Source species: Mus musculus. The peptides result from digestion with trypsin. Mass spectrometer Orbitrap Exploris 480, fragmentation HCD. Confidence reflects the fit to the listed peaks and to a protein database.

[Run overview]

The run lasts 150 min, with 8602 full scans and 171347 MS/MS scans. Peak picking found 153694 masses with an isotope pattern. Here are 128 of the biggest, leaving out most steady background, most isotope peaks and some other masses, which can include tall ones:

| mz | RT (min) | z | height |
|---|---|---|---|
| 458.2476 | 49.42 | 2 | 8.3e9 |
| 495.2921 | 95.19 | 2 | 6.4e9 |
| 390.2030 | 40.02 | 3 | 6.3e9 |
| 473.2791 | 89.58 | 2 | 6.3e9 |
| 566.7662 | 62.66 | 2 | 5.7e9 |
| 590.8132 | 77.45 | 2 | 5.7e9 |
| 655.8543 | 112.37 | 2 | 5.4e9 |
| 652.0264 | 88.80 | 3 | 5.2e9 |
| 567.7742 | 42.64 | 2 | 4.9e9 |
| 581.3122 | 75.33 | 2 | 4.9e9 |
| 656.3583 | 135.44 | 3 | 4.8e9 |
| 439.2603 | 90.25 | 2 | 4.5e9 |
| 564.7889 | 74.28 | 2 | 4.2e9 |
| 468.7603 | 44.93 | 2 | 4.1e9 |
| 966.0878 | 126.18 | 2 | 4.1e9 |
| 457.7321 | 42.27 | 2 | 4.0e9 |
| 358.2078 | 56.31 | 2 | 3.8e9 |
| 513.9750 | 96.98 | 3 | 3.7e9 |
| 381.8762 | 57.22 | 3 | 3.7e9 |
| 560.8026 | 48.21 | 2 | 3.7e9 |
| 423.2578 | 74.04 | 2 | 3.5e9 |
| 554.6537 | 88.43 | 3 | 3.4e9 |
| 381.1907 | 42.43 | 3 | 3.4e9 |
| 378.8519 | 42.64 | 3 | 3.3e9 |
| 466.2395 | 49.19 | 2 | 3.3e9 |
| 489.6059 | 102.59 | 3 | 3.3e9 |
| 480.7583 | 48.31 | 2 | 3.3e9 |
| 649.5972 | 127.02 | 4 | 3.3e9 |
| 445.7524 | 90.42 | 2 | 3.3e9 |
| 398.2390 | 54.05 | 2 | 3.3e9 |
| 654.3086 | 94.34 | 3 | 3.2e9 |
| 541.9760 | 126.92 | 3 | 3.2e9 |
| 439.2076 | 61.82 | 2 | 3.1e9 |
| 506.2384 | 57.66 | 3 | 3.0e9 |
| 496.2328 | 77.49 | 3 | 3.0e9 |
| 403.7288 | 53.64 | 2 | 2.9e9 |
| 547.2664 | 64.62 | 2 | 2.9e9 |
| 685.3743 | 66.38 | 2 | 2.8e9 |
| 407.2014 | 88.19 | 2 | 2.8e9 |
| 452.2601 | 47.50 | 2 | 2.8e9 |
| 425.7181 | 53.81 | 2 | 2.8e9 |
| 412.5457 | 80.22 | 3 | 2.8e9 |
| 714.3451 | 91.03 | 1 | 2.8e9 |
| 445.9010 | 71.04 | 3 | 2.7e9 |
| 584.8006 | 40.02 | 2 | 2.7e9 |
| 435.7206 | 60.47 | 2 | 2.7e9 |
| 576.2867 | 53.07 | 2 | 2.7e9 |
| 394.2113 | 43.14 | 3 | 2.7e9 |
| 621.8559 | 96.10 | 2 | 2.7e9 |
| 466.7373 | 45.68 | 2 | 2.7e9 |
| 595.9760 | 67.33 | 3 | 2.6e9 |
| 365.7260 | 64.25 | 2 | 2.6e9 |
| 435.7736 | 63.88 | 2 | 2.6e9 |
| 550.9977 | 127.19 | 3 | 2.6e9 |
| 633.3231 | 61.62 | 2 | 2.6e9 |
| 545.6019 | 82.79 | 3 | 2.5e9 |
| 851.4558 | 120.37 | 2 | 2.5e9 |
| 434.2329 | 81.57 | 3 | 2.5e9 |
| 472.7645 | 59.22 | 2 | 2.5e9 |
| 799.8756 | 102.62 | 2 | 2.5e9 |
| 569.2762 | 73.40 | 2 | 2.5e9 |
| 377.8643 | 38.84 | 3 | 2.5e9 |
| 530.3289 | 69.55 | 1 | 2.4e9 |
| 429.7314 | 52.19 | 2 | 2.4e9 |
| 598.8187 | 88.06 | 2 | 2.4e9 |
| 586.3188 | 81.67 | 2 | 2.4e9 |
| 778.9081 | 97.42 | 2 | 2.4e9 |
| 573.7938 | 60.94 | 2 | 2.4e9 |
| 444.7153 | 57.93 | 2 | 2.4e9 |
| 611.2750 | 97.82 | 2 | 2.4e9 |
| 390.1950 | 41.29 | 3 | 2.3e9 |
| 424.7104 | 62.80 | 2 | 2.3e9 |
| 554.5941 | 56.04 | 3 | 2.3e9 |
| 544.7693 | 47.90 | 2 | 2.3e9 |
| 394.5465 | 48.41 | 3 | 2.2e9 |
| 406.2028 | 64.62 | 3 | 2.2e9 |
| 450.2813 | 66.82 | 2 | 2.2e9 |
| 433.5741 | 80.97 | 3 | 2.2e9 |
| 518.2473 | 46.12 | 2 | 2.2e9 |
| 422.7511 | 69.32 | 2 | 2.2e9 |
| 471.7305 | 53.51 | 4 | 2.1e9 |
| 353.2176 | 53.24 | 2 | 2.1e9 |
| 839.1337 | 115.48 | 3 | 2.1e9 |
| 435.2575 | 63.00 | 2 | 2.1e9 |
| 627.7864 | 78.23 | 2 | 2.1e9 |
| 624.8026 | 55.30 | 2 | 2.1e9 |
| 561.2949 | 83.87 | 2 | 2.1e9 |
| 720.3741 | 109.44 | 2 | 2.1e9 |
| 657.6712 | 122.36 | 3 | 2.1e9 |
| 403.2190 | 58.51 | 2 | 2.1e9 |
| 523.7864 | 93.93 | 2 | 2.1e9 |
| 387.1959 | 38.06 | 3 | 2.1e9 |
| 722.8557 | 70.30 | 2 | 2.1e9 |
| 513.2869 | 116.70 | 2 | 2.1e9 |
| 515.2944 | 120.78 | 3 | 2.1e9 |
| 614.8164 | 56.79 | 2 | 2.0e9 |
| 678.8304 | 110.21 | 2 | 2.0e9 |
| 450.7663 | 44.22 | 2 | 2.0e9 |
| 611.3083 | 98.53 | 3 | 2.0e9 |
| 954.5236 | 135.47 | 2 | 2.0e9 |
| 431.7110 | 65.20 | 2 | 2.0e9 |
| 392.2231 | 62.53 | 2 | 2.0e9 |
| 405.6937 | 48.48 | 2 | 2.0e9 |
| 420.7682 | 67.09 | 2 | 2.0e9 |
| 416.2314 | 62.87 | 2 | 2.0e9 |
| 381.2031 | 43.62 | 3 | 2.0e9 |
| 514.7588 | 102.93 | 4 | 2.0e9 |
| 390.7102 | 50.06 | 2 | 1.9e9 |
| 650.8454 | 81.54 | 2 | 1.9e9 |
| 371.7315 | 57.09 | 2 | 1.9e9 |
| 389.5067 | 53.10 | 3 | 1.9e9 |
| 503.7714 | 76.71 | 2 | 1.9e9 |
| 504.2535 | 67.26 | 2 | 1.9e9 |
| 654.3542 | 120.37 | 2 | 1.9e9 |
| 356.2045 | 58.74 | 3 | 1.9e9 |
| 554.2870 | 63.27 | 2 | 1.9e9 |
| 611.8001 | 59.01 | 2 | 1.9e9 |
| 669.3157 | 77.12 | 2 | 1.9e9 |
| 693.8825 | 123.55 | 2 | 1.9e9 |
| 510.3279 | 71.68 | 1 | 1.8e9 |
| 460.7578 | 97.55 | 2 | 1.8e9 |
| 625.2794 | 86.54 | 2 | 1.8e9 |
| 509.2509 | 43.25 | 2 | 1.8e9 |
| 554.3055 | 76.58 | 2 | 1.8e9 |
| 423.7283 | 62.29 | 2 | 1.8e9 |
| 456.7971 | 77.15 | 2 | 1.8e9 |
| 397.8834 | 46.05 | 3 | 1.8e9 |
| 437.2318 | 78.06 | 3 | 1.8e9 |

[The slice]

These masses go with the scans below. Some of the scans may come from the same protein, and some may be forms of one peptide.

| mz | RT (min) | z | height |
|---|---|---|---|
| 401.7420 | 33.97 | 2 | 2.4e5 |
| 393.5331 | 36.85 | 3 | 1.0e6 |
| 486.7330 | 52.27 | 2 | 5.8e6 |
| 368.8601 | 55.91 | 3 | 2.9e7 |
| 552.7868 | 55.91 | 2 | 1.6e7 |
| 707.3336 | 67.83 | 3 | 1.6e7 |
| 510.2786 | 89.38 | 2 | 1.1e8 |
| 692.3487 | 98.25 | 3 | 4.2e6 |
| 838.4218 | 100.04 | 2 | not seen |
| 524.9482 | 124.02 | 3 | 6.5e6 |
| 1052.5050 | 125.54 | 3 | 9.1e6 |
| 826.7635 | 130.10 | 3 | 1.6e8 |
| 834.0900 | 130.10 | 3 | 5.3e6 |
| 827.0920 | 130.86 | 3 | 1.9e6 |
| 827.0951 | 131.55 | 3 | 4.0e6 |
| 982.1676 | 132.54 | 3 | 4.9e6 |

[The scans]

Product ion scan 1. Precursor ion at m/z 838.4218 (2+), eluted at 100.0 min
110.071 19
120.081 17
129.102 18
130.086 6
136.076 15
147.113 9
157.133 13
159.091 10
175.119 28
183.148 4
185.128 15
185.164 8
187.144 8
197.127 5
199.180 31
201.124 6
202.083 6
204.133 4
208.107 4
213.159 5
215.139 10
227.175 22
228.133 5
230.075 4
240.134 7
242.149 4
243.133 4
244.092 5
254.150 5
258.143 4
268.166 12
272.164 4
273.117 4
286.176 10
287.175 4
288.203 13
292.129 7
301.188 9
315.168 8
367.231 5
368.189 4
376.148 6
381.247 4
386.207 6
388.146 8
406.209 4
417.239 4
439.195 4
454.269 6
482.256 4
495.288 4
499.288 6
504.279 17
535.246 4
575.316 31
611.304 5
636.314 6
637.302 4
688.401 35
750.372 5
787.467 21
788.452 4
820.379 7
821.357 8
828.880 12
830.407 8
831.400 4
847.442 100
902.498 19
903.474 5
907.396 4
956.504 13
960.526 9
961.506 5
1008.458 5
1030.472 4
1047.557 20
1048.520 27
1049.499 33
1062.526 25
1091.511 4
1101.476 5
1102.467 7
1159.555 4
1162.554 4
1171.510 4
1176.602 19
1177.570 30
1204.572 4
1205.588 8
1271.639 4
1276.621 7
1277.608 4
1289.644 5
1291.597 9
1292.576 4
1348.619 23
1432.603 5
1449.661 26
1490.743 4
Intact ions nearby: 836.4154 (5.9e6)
Match: LLTGNDC(+57.02)DVLASELR
Est. probability: 99%
Alternatives: -
Source protein: E3 ubiquitin-protein ligase RNF213 (Rnf213, E9Q555)
Peak assignments:
175.119,y1
288.203,y2
504.279,y4
575.316,y5
688.401,y6
787.467,y7
902.498,y8
1062.526,y9
1291.597,y11
1348.619,y12
1449.661,y13
227.175,b2
499.288,b5
1159.555,y10-H2O
637.302,y11-H2O++
367.231,b4-H2O
482.256,b5-NH3
199.180,a2
386.207,LTGN internal
388.146,TGND internal

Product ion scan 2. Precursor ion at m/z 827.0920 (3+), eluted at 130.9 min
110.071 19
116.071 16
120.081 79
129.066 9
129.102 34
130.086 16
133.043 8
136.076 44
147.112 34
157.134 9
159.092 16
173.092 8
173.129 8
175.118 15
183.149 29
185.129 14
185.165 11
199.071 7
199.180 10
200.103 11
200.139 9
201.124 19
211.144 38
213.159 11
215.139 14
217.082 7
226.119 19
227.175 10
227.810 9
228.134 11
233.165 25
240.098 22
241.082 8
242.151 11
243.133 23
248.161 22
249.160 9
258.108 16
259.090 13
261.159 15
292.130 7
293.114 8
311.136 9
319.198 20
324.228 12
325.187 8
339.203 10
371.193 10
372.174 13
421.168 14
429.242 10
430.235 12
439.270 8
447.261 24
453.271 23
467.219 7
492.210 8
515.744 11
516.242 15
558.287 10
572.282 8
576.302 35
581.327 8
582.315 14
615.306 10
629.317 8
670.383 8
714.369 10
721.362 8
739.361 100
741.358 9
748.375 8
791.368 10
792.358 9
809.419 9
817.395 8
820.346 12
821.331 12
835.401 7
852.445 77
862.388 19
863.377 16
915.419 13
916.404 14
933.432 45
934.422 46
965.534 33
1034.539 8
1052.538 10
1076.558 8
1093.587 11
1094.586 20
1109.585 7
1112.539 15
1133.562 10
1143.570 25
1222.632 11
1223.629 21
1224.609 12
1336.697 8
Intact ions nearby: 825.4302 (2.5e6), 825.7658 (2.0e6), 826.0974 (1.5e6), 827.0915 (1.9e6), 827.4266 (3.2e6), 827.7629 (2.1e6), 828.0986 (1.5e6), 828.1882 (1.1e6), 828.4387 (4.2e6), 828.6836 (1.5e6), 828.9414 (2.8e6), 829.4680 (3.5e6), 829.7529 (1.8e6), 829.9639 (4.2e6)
Match: IFGESEQAAPLIEQ(+0.98)LIYEQATK
Est. probability: 80%
Alternatives: IFGESEQAAPLIEQLIYEQATK with an M+1 precursor (confidence 15%)
Source protein: IgE-binding protein (Iap, P03975)
Peak assignments, assuming the first:
147.112,y1
248.161,y2
319.198,y3
447.261,y4
576.302,y5
739.361,y6
852.445,y7
965.534,y8
1094.586,y9
1223.629,y10
1336.697,y11
261.159,b2
791.368,b7
862.388,b8
933.432,b9
1143.570,b11
129.102,y1-H2O
130.086,y1-NH3
116.071,y2-NH3++
429.242,y4-H2O
430.235,y4-NH3
558.287,y5-H2O
721.362,y6-H2O
1076.558,y9-H2O
516.242,b5-H2O
915.419,b9-H2O
916.404,b9-NH3
233.165,a2
173.092,AT internal
183.149,PL-CO internal
199.071,ES-H2O internal
199.180,LI-CO internal
200.103,QA internal
211.144,PL internal
215.139,IE-CO internal
217.082,ES internal
227.175,LI internal
240.098,EQ-H2O internal
243.133,IE internal
258.108,EQ internal
293.114,YE internal
324.228,PLI internal
372.174,IEQ(+0.98) internal
453.271,PLIE internal
492.210,YEQA internal
582.315,PLIEQ(+0.98) internal
120.081,immonium F
136.076,immonium Y

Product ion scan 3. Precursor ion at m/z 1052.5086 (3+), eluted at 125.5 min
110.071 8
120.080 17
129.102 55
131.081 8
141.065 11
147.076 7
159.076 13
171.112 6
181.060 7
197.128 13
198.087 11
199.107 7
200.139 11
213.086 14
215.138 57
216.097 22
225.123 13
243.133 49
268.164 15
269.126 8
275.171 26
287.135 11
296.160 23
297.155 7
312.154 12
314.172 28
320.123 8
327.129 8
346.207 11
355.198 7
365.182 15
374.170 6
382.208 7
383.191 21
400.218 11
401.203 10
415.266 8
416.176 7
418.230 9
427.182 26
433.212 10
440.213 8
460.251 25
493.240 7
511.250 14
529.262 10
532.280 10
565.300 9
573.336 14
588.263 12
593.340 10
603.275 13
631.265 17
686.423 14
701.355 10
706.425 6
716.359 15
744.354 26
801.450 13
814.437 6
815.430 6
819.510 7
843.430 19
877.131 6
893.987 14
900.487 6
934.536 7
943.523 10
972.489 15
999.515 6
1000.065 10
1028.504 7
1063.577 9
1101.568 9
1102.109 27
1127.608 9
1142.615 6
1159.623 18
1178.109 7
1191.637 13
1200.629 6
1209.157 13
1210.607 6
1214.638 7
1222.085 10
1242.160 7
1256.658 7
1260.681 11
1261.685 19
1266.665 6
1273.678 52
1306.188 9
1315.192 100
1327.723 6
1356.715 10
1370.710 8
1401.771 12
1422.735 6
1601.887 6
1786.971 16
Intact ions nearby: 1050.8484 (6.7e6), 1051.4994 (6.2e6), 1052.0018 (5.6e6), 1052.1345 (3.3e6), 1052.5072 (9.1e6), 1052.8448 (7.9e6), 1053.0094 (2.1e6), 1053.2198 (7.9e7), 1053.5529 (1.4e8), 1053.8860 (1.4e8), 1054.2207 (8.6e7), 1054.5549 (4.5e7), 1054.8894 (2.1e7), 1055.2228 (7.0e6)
Match: TPSQEGLPLEHMAGDQC(+57.02)IQEDLLGLTFR
Est. probability: 90%
Alternatives: -
Source protein: tRNA (uracil-5-)-methyltransferase homolog A (Trmt2a, Q8BNV1)
Peak assignments:
593.340,y5
706.425,y6
819.510,y7
934.536,y8
1063.577,y9
1191.637,y10
1222.085,y21++
199.107,b2
171.112,a2
110.071,immonium H
120.080,immonium F
Likely also present: ELASQPDVDGFLVGGASLKPEFVDIINAKQ [z=3] - y1 147.076, b2 243.133, y2 275.171, b3 314.172, y3 346.207, b4 401.203, y4 460.251, b5 529.262, y5 573.336, y6 686.423, y7 801.450, y11 1273.678, y12 1401.771, y14 1601.887, y17 1786.971

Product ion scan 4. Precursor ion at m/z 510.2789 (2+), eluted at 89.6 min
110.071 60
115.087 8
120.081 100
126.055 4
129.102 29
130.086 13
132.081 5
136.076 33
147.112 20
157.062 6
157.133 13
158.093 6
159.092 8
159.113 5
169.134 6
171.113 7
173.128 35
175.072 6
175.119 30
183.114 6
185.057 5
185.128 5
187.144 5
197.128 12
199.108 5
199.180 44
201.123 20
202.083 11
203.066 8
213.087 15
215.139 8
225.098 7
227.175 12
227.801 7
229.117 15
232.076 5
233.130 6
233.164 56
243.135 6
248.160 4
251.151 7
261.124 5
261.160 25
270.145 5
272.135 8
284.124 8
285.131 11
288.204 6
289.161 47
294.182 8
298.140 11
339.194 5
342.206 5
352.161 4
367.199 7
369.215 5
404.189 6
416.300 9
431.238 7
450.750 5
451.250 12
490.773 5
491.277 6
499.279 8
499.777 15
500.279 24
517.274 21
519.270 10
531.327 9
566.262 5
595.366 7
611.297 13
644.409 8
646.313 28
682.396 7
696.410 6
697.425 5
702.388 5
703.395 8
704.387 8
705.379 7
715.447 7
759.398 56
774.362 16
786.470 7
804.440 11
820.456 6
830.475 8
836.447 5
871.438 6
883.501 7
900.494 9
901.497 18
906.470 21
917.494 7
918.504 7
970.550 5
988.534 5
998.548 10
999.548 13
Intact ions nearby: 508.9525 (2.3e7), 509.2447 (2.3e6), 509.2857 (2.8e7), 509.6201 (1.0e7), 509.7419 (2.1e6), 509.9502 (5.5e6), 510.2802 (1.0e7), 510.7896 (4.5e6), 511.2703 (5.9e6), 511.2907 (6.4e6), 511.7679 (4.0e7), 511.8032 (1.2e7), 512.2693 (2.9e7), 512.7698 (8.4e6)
Match: IFLEIDNR
Est. probability: 99%
Alternatives: -
Source protein: Neurogenic locus notch homolog protein 2 (Notch2, O35516)
Peak assignments:
175.119,y1
289.161,y2
404.189,y3
517.274,y4
646.313,y5
759.398,y6
906.470,y7
261.160,b2
158.093,y1-NH3
272.135,y2-NH3
233.164,a2
120.081,immonium F

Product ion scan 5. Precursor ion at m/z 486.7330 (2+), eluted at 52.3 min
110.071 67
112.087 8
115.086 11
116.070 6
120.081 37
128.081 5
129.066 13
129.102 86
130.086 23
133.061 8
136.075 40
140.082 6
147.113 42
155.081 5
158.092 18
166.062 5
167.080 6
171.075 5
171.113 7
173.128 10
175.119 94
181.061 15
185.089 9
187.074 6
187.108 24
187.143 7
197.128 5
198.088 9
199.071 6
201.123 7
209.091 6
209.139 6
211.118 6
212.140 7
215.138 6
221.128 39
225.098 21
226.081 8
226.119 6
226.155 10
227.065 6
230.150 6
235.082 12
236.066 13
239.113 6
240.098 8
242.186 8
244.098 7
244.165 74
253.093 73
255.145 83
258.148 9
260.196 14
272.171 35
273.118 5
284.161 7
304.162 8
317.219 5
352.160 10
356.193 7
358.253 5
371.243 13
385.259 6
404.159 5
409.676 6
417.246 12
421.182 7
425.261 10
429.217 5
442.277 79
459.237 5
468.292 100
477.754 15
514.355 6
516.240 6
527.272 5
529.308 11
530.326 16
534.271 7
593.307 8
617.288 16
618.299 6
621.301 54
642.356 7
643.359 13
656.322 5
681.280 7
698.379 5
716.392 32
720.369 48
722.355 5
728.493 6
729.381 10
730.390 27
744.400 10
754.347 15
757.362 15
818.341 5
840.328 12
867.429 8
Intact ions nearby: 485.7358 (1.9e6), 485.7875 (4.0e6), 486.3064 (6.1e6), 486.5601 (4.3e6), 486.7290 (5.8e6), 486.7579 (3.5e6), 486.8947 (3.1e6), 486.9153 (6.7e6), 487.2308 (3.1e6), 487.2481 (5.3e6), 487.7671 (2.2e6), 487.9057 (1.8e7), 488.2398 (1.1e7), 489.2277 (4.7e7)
Match: DHVSLMDR
Est. probability: 99%
Alternatives: -
Source protein: E3 ubiquitin-protein ligase RNF213 (Rnf213, E9Q555)
Peak assignments:
175.119,y1
421.182,y3
534.271,y4
621.301,y5
720.369,y6
429.217,y7++
253.093,b2
352.160,b3
158.092,y1-NH3
273.118,y2-NH3
404.159,y3-NH3
235.082,b2-H2O
225.098,a2
110.071,immonium H
112.087,immonium R-NH3

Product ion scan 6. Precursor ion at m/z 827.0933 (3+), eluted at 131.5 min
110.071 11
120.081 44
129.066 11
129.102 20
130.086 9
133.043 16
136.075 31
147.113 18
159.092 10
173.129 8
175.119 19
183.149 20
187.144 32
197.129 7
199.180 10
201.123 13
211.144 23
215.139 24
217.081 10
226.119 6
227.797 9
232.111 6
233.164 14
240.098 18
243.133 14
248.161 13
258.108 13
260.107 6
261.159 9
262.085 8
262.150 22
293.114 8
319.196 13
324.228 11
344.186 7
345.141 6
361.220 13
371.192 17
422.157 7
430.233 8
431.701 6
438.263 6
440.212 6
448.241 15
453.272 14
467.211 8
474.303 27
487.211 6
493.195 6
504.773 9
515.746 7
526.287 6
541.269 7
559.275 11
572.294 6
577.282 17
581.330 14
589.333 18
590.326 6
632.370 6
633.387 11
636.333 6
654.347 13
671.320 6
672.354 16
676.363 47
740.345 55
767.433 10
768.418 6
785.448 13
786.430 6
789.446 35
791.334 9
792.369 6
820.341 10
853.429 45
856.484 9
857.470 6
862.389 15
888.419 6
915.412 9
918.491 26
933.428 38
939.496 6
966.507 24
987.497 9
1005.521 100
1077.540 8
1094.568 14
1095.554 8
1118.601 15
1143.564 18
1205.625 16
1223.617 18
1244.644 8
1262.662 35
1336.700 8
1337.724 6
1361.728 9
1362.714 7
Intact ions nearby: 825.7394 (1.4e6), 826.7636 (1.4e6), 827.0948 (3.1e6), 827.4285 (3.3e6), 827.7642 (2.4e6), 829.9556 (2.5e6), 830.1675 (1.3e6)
Match: IFGESEQAAPLIEQLIYEQ(+0.98)ATK
Est. probability: 99%
Alternatives: -
Source protein: IgE-binding protein (Iap, P03975)
Peak assignments:
147.113,y1
248.161,y2
319.196,y3
448.241,y4
577.282,y5
740.345,y6
853.429,y7
966.507,y8
1094.568,y9
1223.617,y10
1336.700,y11
261.159,b2
862.389,b8
933.428,b9
1143.564,b11
129.102,y1-H2O
130.086,y1-NH3
430.233,y4-H2O
559.275,y5-H2O
1077.540,y9-NH3
915.412,b9-H2O
233.164,a2
324.228,PLI internal
345.141,SEQ internal
371.192,IEQ internal
422.157,YEQ(+0.98) internal
453.272,PLIE internal
493.195,YEQ(+0.98)A internal
581.330,PLIEQ internal
120.081,immonium F
136.075,immonium Y
Likely also present: TLEQSLLATC(+57.02)VGSISELSDLVSR [z=3] - y1 175.119, b2 215.139, y2 262.150, y3 361.220, y4 474.303, y5 589.333, b6 672.354, y6 676.363, y7 789.446, y8 918.491, y9 1005.521, y10 1118.601, y12 1262.662, y13 1361.728

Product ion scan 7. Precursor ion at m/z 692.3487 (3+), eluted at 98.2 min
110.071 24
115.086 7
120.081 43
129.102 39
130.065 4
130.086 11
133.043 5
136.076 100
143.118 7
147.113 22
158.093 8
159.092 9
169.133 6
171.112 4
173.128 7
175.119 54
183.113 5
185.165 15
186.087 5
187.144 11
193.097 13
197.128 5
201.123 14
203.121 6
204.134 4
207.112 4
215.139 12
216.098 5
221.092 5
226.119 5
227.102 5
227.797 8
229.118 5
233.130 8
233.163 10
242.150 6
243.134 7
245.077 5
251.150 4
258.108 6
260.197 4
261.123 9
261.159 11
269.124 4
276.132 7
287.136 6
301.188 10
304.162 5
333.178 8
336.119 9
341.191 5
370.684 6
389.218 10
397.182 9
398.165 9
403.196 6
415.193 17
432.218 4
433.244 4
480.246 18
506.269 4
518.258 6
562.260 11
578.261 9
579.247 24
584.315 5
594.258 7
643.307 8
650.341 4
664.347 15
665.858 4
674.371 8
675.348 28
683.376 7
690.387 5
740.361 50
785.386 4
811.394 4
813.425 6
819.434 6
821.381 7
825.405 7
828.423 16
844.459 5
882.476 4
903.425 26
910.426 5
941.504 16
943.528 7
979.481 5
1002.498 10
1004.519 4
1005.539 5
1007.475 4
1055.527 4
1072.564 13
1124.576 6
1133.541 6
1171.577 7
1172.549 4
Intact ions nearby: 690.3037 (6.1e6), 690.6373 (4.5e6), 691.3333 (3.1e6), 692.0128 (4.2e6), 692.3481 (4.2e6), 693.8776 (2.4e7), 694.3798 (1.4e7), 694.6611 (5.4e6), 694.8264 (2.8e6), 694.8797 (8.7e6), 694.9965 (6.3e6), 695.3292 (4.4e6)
Match: IKQDSQGALMVYPYFGEK with an M+1 precursor
Est. probability: 99%
Alternatives: -
Source protein: Neurogenic locus notch homolog protein 2 (Notch2, O35516)
Peak assignments:
147.113,y1
333.178,y3
480.246,y4
643.307,y5
740.361,y6
370.684,y6++
903.425,y7
1002.498,y8
1133.541,y9
828.423,b8
941.504,b9
129.102,y1-H2O
130.086,y1-NH3
811.394,b8-NH3
1055.527,b10-NH3
242.150,GAL internal
594.258,PYFGE internal
120.081,immonium F
136.076,immonium Y

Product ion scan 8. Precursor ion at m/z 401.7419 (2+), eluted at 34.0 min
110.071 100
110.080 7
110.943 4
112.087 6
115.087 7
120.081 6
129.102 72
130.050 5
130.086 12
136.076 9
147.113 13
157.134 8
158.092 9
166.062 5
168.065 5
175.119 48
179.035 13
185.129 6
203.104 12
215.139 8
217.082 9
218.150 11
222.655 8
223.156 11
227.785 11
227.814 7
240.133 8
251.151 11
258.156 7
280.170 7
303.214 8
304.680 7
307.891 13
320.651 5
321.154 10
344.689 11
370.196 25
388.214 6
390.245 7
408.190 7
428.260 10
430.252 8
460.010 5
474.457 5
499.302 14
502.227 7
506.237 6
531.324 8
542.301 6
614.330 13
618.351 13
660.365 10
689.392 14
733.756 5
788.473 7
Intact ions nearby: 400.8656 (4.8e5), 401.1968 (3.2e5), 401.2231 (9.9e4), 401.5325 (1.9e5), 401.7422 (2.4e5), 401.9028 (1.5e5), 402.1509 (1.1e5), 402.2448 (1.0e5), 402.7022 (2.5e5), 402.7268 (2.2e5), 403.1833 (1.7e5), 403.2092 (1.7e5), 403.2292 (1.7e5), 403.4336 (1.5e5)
Match: LAEVSRK
Est. probability: 90%
Alternatives: -
Source protein: IgE-binding protein (Iap, P03975)
Peak assignments:
147.113,y1
303.214,y2
390.245,y3
618.351,y5
689.392,y6
185.129,b2
129.102,y1-H2O
130.086,y1-NH3
157.134,a2
112.087,immonium R-NH3

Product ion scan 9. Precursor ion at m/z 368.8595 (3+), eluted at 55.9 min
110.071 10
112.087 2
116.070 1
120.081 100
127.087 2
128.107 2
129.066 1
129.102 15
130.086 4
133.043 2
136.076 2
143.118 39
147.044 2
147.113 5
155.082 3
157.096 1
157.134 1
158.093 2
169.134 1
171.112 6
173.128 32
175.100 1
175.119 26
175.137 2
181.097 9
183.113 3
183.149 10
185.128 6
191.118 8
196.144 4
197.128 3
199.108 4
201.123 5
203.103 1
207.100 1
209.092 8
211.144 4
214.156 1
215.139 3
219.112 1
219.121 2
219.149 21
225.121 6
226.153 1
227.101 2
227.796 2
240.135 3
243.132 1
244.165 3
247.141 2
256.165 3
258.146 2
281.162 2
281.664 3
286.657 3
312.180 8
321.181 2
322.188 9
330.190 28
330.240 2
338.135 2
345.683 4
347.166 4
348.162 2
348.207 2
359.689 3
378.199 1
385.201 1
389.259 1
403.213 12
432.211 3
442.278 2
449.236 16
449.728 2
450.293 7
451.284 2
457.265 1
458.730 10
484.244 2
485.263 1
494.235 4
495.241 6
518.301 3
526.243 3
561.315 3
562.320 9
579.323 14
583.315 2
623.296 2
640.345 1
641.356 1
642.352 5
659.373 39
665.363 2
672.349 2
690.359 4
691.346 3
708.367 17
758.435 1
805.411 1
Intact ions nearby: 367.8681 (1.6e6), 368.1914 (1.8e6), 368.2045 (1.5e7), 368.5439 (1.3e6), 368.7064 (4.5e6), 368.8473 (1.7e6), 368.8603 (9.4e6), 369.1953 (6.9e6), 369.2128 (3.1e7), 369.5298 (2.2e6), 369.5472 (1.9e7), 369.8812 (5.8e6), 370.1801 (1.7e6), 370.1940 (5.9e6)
Match: GLEPEEKFR
Est. probability: 99%
Alternatives: -
Source protein: a variant or close relative of IgE-binding protein (Iap, P03975)
Peak assignments:
175.119,y1
322.188,y2
579.323,y4
708.367,y5
805.411,y6
403.213,y6++
171.112,b2
158.093,y1-NH3
561.315,y4-H2O
281.162,y4-H2O++
690.359,y5-H2O
691.346,y5-NH3
345.683,y5-H2O++
458.730,y7-H2O++
143.118,a2
112.087,immonium R-NH3
120.081,immonium F

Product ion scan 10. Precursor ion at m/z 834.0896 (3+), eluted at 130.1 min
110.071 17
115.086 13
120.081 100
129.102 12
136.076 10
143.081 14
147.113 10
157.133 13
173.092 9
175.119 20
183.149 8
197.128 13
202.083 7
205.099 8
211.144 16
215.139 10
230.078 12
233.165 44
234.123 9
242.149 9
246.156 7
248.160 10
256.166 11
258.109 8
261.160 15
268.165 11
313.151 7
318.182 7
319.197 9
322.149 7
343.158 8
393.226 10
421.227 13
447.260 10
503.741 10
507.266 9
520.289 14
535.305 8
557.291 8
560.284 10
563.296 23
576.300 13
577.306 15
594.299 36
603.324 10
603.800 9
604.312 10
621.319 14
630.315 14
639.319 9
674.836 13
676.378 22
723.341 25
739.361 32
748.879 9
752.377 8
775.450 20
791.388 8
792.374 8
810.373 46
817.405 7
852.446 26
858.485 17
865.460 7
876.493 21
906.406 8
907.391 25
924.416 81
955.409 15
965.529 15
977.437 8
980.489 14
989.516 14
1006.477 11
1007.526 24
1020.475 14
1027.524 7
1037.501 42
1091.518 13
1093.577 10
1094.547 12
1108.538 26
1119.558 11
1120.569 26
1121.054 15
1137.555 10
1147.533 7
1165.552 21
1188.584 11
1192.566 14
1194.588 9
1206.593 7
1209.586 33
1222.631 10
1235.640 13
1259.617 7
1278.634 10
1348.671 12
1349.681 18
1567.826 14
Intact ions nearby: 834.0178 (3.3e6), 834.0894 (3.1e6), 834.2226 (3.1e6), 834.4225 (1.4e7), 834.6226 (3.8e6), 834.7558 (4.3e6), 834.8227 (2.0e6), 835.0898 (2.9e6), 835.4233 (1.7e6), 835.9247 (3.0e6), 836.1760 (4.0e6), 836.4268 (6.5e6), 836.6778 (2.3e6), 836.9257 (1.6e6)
Match: unknown

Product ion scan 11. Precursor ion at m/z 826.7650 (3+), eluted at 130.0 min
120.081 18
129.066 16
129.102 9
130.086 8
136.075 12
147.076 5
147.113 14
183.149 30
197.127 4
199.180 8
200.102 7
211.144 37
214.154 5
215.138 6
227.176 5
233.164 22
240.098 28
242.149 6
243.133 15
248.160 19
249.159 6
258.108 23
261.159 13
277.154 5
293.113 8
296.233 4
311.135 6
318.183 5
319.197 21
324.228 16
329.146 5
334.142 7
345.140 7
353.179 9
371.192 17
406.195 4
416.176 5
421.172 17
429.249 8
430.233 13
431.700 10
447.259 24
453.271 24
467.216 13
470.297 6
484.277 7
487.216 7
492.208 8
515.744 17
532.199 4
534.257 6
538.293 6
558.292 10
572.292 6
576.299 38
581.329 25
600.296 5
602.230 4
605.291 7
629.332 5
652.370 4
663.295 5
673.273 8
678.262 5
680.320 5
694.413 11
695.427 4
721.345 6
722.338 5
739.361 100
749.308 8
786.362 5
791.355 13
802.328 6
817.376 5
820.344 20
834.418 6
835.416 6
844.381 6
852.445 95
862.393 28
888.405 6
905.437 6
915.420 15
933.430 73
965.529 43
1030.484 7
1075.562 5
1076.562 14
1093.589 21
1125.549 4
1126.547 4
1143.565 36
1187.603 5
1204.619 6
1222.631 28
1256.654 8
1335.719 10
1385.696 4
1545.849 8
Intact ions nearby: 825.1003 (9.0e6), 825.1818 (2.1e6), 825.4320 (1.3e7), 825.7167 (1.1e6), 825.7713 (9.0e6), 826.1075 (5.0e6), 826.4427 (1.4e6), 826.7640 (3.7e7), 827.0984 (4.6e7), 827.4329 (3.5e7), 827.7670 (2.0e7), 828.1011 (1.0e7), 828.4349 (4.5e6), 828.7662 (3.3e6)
Relative to scan 6, the neutral mass is about 0.98 Da lighter. Recurring here: scan 6's b2, b8, b9, b11, y1, y2 and y3. Moved by the same mass: scan 6's y4 to 447.259, y5 to 576.299, y6 to 739.361, y7 to 852.445, y8 to 965.529.
Match: IFGESEQAAPLIEQLIYEQATK
Est. probability: 99%
Alternatives: -
Source protein: IgE-binding protein (Iap, P03975)
Peak assignments:
147.113,y1
248.160,y2
319.197,y3
447.259,y4
576.299,y5
739.361,y6
852.445,y7
965.529,y8
1093.589,y9
1222.631,y10
1335.719,y11
1545.849,y13
261.159,b2
318.183,b3
534.257,b5
663.295,b6
791.355,b7
862.393,b8
933.430,b9
1030.484,b10
1143.565,b11
1256.654,b12
1385.696,b13
129.102,y1-H2O
130.086,y1-NH3
429.249,y4-H2O
430.233,y4-NH3
558.292,y5-H2O
721.345,y6-H2O
722.338,y6-NH3
835.416,y7-NH3
1076.562,y9-NH3
538.293,y9-H2O++
1204.619,y10-H2O
844.381,b8-H2O
915.420,b9-H2O
1125.549,b11-H2O
1126.547,b11-NH3
233.164,a2
905.437,a9
183.149,PL-CO internal
199.180,LI-CO internal
200.102,QA internal
211.144,PL internal
214.154,QL-CO internal
215.138,IE-CO internal
227.176,LI internal
240.098,EQ-H2O internal
242.149,QL internal
243.133,IE internal
249.159,IY-CO internal
258.108,EQ internal
277.154,IY internal
293.113,YE internal
311.135,EQA-H2O internal
324.228,PLI internal
329.146,EQA internal
345.140,SEQ internal
353.179,IEQ-H2O internal
371.192,IEQ internal
406.195,IYE internal
416.176,SEQA internal
421.172,YEQ internal
453.271,PLIE internal
484.277,LIEQ internal
492.208,YEQA internal
581.329,PLIEQ internal
694.413,PLIEQL internal
120.081,immonium F
136.075,immonium Y

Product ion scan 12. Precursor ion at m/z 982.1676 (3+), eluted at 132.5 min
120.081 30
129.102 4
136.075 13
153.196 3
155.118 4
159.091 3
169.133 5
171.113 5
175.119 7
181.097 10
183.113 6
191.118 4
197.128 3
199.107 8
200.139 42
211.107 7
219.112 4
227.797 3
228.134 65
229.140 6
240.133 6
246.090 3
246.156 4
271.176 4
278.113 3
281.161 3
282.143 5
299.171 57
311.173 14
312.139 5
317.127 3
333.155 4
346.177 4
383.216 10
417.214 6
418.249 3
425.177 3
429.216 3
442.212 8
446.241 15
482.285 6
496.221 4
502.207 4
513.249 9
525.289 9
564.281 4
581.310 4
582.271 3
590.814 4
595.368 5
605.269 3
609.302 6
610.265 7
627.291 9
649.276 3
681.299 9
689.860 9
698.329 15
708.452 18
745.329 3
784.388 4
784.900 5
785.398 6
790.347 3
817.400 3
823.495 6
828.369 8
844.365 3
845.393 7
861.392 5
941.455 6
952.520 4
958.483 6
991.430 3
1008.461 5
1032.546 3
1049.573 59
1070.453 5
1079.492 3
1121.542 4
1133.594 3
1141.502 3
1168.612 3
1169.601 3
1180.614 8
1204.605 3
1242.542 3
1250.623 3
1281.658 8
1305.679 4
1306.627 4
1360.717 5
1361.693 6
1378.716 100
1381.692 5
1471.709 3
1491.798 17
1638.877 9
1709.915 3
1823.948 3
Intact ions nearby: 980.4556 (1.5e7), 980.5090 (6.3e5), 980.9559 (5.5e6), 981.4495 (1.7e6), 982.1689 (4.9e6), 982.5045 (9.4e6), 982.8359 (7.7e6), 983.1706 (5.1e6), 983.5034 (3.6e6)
Match: NLAFYPVNMANAFLPTMPEDLLVHAR
Est. probability: 99%
Alternatives: -
Source protein: E3 ubiquitin-protein ligase RNF213 (Rnf213, E9Q555)
Peak assignments:
175.119,y1
246.156,y2
383.216,y3
482.285,y4
595.368,y5
708.452,y6
952.520,y8
1049.573,y9
525.289,y9++
1180.614,y10
590.814,y10++
1281.658,y11
1378.716,y12
689.860,y12++
1491.798,y13
1638.877,y14
1709.915,y15
1823.948,y16
1168.612,y21++
228.134,b2
299.171,b3
446.241,b4
609.302,b5
1121.542,b10
1306.627,b12
1032.546,y9-NH3
1360.717,y12-H2O
1361.693,y12-NH3
211.107,b2-NH3
281.161,b3-H2O
282.143,b3-NH3
429.216,b4-NH3
200.139,a2
271.176,a3
581.310,a5
169.133,PV-CO internal
171.113,PT-CO internal
181.097,PT-H2O internal
191.118,AF-CO internal
197.128,PV internal
199.107,PT internal
219.112,AF internal
246.090,NM internal
311.173,PVN internal
317.127,NMA internal
333.155,NAF internal
442.212,PVNM internal
513.249,PVNMA internal
627.291,PVNMAN internal
120.081,immonium F
136.075,immonium Y

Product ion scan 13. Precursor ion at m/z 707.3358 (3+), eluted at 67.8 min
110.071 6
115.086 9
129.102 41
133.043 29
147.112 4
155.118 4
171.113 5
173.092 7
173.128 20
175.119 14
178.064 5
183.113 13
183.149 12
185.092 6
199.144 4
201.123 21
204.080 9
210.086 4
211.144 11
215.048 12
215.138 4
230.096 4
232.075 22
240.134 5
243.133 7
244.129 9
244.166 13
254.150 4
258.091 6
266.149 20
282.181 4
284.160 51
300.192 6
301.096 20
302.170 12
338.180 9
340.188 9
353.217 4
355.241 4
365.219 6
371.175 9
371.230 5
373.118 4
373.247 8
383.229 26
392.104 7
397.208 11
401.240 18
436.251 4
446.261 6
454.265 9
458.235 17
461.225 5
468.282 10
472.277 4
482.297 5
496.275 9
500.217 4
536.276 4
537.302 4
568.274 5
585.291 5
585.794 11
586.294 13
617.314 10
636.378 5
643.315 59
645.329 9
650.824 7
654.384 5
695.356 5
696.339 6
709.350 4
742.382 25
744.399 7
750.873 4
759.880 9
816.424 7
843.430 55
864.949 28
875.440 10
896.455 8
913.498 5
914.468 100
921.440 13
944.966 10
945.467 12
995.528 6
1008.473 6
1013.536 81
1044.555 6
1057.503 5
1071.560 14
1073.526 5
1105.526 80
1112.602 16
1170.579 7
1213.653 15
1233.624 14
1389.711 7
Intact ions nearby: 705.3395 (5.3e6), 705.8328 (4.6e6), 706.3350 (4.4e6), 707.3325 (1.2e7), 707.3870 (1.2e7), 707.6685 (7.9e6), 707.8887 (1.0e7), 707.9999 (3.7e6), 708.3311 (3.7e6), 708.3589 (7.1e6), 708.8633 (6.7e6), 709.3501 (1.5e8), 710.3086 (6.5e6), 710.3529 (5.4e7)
Match: AC(+57.02)C(+57.02)PLEGVKPSPQQTEYR
Est. probability: 99%
Alternatives: -
Source protein: tRNA (uracil-5-)-methyltransferase homolog A (Trmt2a, Q8BNV1)
Peak assignments:
175.119,y1
338.180,y2
568.274,y4
696.339,y5
921.440,y7
461.225,y7++
1008.473,y8
1105.526,y9
1233.624,y10
617.314,y10++
1389.711,y12
695.356,y12++
759.880,y13++
816.424,y14++
864.949,y15++
944.966,y16++
232.075,b2
392.104,b3
750.873,y13-H2O++
204.080,a2
340.188,PLE internal
371.175,C(+57.02)PL internal
397.208,PLEG internal
496.275,PLEGV internal
500.217,C(+57.02)PLE internal
133.043,immonium C(cam)
945.467,y16++ isotope
Likely also present: VTTVVATVGQGPER [z=2] - b2 201.123, b3 302.170, b4 401.240, y4 458.235, y5 586.294, y6 643.315, y7 742.382, y8 843.430, y9 914.468, y10 1013.536, y11 1112.602, y12 1213.653

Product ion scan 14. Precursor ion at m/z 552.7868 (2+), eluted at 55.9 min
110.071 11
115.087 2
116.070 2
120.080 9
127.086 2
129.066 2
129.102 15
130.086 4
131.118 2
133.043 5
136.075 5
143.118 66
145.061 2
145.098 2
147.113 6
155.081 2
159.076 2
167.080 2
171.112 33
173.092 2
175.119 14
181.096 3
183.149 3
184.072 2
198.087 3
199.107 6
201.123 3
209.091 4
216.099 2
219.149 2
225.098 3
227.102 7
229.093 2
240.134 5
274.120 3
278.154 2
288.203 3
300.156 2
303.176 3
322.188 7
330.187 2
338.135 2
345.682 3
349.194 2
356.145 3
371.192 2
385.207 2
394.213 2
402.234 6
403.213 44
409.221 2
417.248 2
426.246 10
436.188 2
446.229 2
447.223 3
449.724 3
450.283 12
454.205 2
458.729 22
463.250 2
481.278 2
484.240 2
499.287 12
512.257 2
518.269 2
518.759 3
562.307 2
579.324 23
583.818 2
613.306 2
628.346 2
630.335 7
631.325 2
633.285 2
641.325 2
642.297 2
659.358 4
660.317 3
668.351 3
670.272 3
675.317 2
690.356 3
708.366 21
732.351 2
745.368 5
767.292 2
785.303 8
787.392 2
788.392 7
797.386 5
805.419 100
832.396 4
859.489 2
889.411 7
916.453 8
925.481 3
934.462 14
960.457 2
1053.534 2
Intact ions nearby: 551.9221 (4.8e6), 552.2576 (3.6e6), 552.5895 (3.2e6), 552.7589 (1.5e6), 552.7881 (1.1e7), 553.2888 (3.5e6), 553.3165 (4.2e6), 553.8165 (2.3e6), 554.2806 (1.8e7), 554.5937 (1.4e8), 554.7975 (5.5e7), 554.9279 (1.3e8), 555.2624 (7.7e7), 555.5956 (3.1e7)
Same neutral mass as scan 9, at another charge and at about the same time. Shared peaks include scan 9's b2, y1, y2, y4, y5, y6 and y6++.
Match: GLEPEEKFR
Est. probability: 99%
Alternatives: -
Source protein: a variant or close relative of IgE-binding protein (Iap, P03975)
Peak assignments:
175.119,y1
322.188,y2
450.283,y3
579.324,y4
708.366,y5
805.419,y6
403.213,y6++
934.462,y7
171.112,b2
300.156,b3
690.356,y5-H2O
345.682,y5-H2O++
788.392,y6-NH3
916.453,y7-H2O
458.729,y7-H2O++
143.118,a2
199.107,EP-CO internal
209.091,EP-H2O internal
227.102,EP internal
338.135,EPE-H2O internal
356.145,EPE internal
484.240,PEEK internal
120.080,immonium F
Likely also present: HSQTTDDPLC(+57.02)PPGTK [z=3] - y1 147.113, b2 225.098, y4 402.234, b4 454.205, y5 499.287, b7 785.303

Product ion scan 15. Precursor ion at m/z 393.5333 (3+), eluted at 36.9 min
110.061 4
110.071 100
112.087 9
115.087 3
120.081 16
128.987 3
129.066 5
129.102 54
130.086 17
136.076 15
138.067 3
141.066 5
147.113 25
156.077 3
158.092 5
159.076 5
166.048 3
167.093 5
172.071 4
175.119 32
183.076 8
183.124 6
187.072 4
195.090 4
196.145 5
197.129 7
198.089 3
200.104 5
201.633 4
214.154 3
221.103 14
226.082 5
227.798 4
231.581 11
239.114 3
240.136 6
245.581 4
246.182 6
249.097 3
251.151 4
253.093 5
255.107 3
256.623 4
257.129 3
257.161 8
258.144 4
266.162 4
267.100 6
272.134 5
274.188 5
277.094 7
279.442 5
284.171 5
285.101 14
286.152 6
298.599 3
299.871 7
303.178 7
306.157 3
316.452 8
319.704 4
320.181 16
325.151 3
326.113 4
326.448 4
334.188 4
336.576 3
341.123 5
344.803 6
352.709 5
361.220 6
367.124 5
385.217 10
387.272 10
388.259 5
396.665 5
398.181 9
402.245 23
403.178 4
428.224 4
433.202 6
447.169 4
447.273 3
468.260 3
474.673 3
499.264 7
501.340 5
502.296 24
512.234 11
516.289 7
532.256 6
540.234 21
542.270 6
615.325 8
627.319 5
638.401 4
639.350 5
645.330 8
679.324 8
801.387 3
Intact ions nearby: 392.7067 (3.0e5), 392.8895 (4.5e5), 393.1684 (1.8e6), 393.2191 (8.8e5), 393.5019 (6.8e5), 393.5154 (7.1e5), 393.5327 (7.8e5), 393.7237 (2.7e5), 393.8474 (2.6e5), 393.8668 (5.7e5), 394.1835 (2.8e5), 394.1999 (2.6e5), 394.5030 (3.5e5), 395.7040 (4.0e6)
Match: DRMHHDIVR
Est. probability: 99%
Alternatives: -
Source protein: Neurogenic locus notch homolog protein 2 (Notch2, O35516)
Peak assignments:
175.119,y1
274.188,y2
387.272,y3
502.296,y4
639.350,y5
320.181,y5++
272.134,b2
403.178,b3
540.234,b4
396.665,b6++
158.092,y1-NH3
257.161,y2-NH3
255.107,b2-NH3
110.071,immonium H
112.087,immonium R-NH3

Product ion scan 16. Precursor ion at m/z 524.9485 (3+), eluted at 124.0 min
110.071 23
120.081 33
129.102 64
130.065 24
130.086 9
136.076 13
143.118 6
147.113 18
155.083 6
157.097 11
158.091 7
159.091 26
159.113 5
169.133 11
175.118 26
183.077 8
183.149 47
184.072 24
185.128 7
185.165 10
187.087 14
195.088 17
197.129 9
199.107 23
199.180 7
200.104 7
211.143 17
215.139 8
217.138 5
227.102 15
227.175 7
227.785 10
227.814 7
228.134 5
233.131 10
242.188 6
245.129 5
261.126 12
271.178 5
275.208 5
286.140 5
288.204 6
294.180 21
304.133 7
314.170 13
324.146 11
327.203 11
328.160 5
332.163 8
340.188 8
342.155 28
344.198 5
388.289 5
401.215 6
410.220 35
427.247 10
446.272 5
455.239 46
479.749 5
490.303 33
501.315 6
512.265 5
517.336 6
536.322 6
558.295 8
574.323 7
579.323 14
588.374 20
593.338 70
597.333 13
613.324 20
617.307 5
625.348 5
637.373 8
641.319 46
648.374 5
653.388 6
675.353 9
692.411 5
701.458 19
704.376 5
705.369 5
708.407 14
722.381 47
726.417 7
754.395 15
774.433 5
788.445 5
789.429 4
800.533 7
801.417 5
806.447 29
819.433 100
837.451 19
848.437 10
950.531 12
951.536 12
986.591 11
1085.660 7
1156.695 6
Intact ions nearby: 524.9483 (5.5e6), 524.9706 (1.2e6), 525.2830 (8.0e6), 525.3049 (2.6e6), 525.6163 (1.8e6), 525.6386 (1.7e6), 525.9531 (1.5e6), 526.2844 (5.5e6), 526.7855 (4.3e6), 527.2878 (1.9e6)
Match: HGFLWLPEGFTLR
Est. probability: 99%
Alternatives: -
Source protein: Neurogenic locus notch homolog protein 2 (Notch2, O35516)
Peak assignments:
175.118,y1
288.204,y2
536.322,y4
593.338,y5
722.381,y6
819.433,y7
410.220,y7++
195.088,b2
342.155,b3
455.239,b4
641.319,b5
754.395,b6
158.091,y1-NH3
271.178,y2-NH3
704.376,y6-H2O
801.417,y7-H2O
401.215,y7-H2O++
324.146,b3-H2O
427.247,a4
613.324,a5
340.188,LPE internal
110.071,immonium H
120.081,immonium F
159.091,immonium W

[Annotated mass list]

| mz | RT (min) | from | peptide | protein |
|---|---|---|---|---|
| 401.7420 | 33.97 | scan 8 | LAEVSRK | Iap |
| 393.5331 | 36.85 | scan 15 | DRMHHDIVR | Notch2 |
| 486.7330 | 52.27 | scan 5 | DHVSLMDR | Rnf213 |
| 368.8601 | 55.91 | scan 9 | GLEPEEKFR | a variant or close relative of Iap |
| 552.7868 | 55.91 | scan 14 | GLEPEEKFR | a variant or close relative of Iap |
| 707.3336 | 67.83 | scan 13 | AC(+57.02)C(+57.02)PLEGVKPSPQQTEYR | Trmt2a |
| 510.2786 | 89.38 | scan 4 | IFLEIDNR | Notch2 |
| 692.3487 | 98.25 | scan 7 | IKQDSQGALMVYPYFGEK with an M+1 precursor | Notch2 |
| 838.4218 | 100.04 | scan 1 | LLTGNDC(+57.02)DVLASELR | Rnf213 |
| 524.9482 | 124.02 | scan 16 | HGFLWLPEGFTLR | Notch2 |
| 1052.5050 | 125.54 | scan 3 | TPSQEGLPLEHMAGDQC(+57.02)IQEDLLGLTFR | Trmt2a |
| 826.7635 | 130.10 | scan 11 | IFGESEQAAPLIEQLIYEQATK | Iap |
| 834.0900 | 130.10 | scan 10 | unknown | - |
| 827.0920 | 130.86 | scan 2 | IFGESEQAAPLIEQ(+0.98)LIYEQATK (uncertain) | Iap |
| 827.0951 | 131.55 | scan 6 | IFGESEQAAPLIEQLIYEQ(+0.98)ATK | Iap |
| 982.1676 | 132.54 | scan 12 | NLAFYPVNMANAFLPTMPEDLLVHAR | Rnf213 |

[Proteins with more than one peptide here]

- Scans 1, 5 and 12: 3 peptides of E3 ubiquitin-protein ligase RNF213 (Rnf213, E9Q555). These scans cover residues 3283-3297, 4265-4272 and 4413-4438 of its 5148 residues.
- Scans 2, 6, 8, 9, 11 and 14: 3 peptides of IgE-binding protein (Iap, P03975) or of its close relatives.
- Scans 3 and 13: 2 peptides of tRNA (uracil-5-)-methyltransferase homolog A (Trmt2a, Q8BNV1). These scans cover residues 213-230 and 366-393 of its 613 residues.
- Scans 4, 7, 15 and 16: 4 peptides of Neurogenic locus notch homolog protein 2 (Notch2, O35516). These scans cover residues 1579-1596, 1625-1632, 1708-1720 and 2053-2061 of its 2473 residues.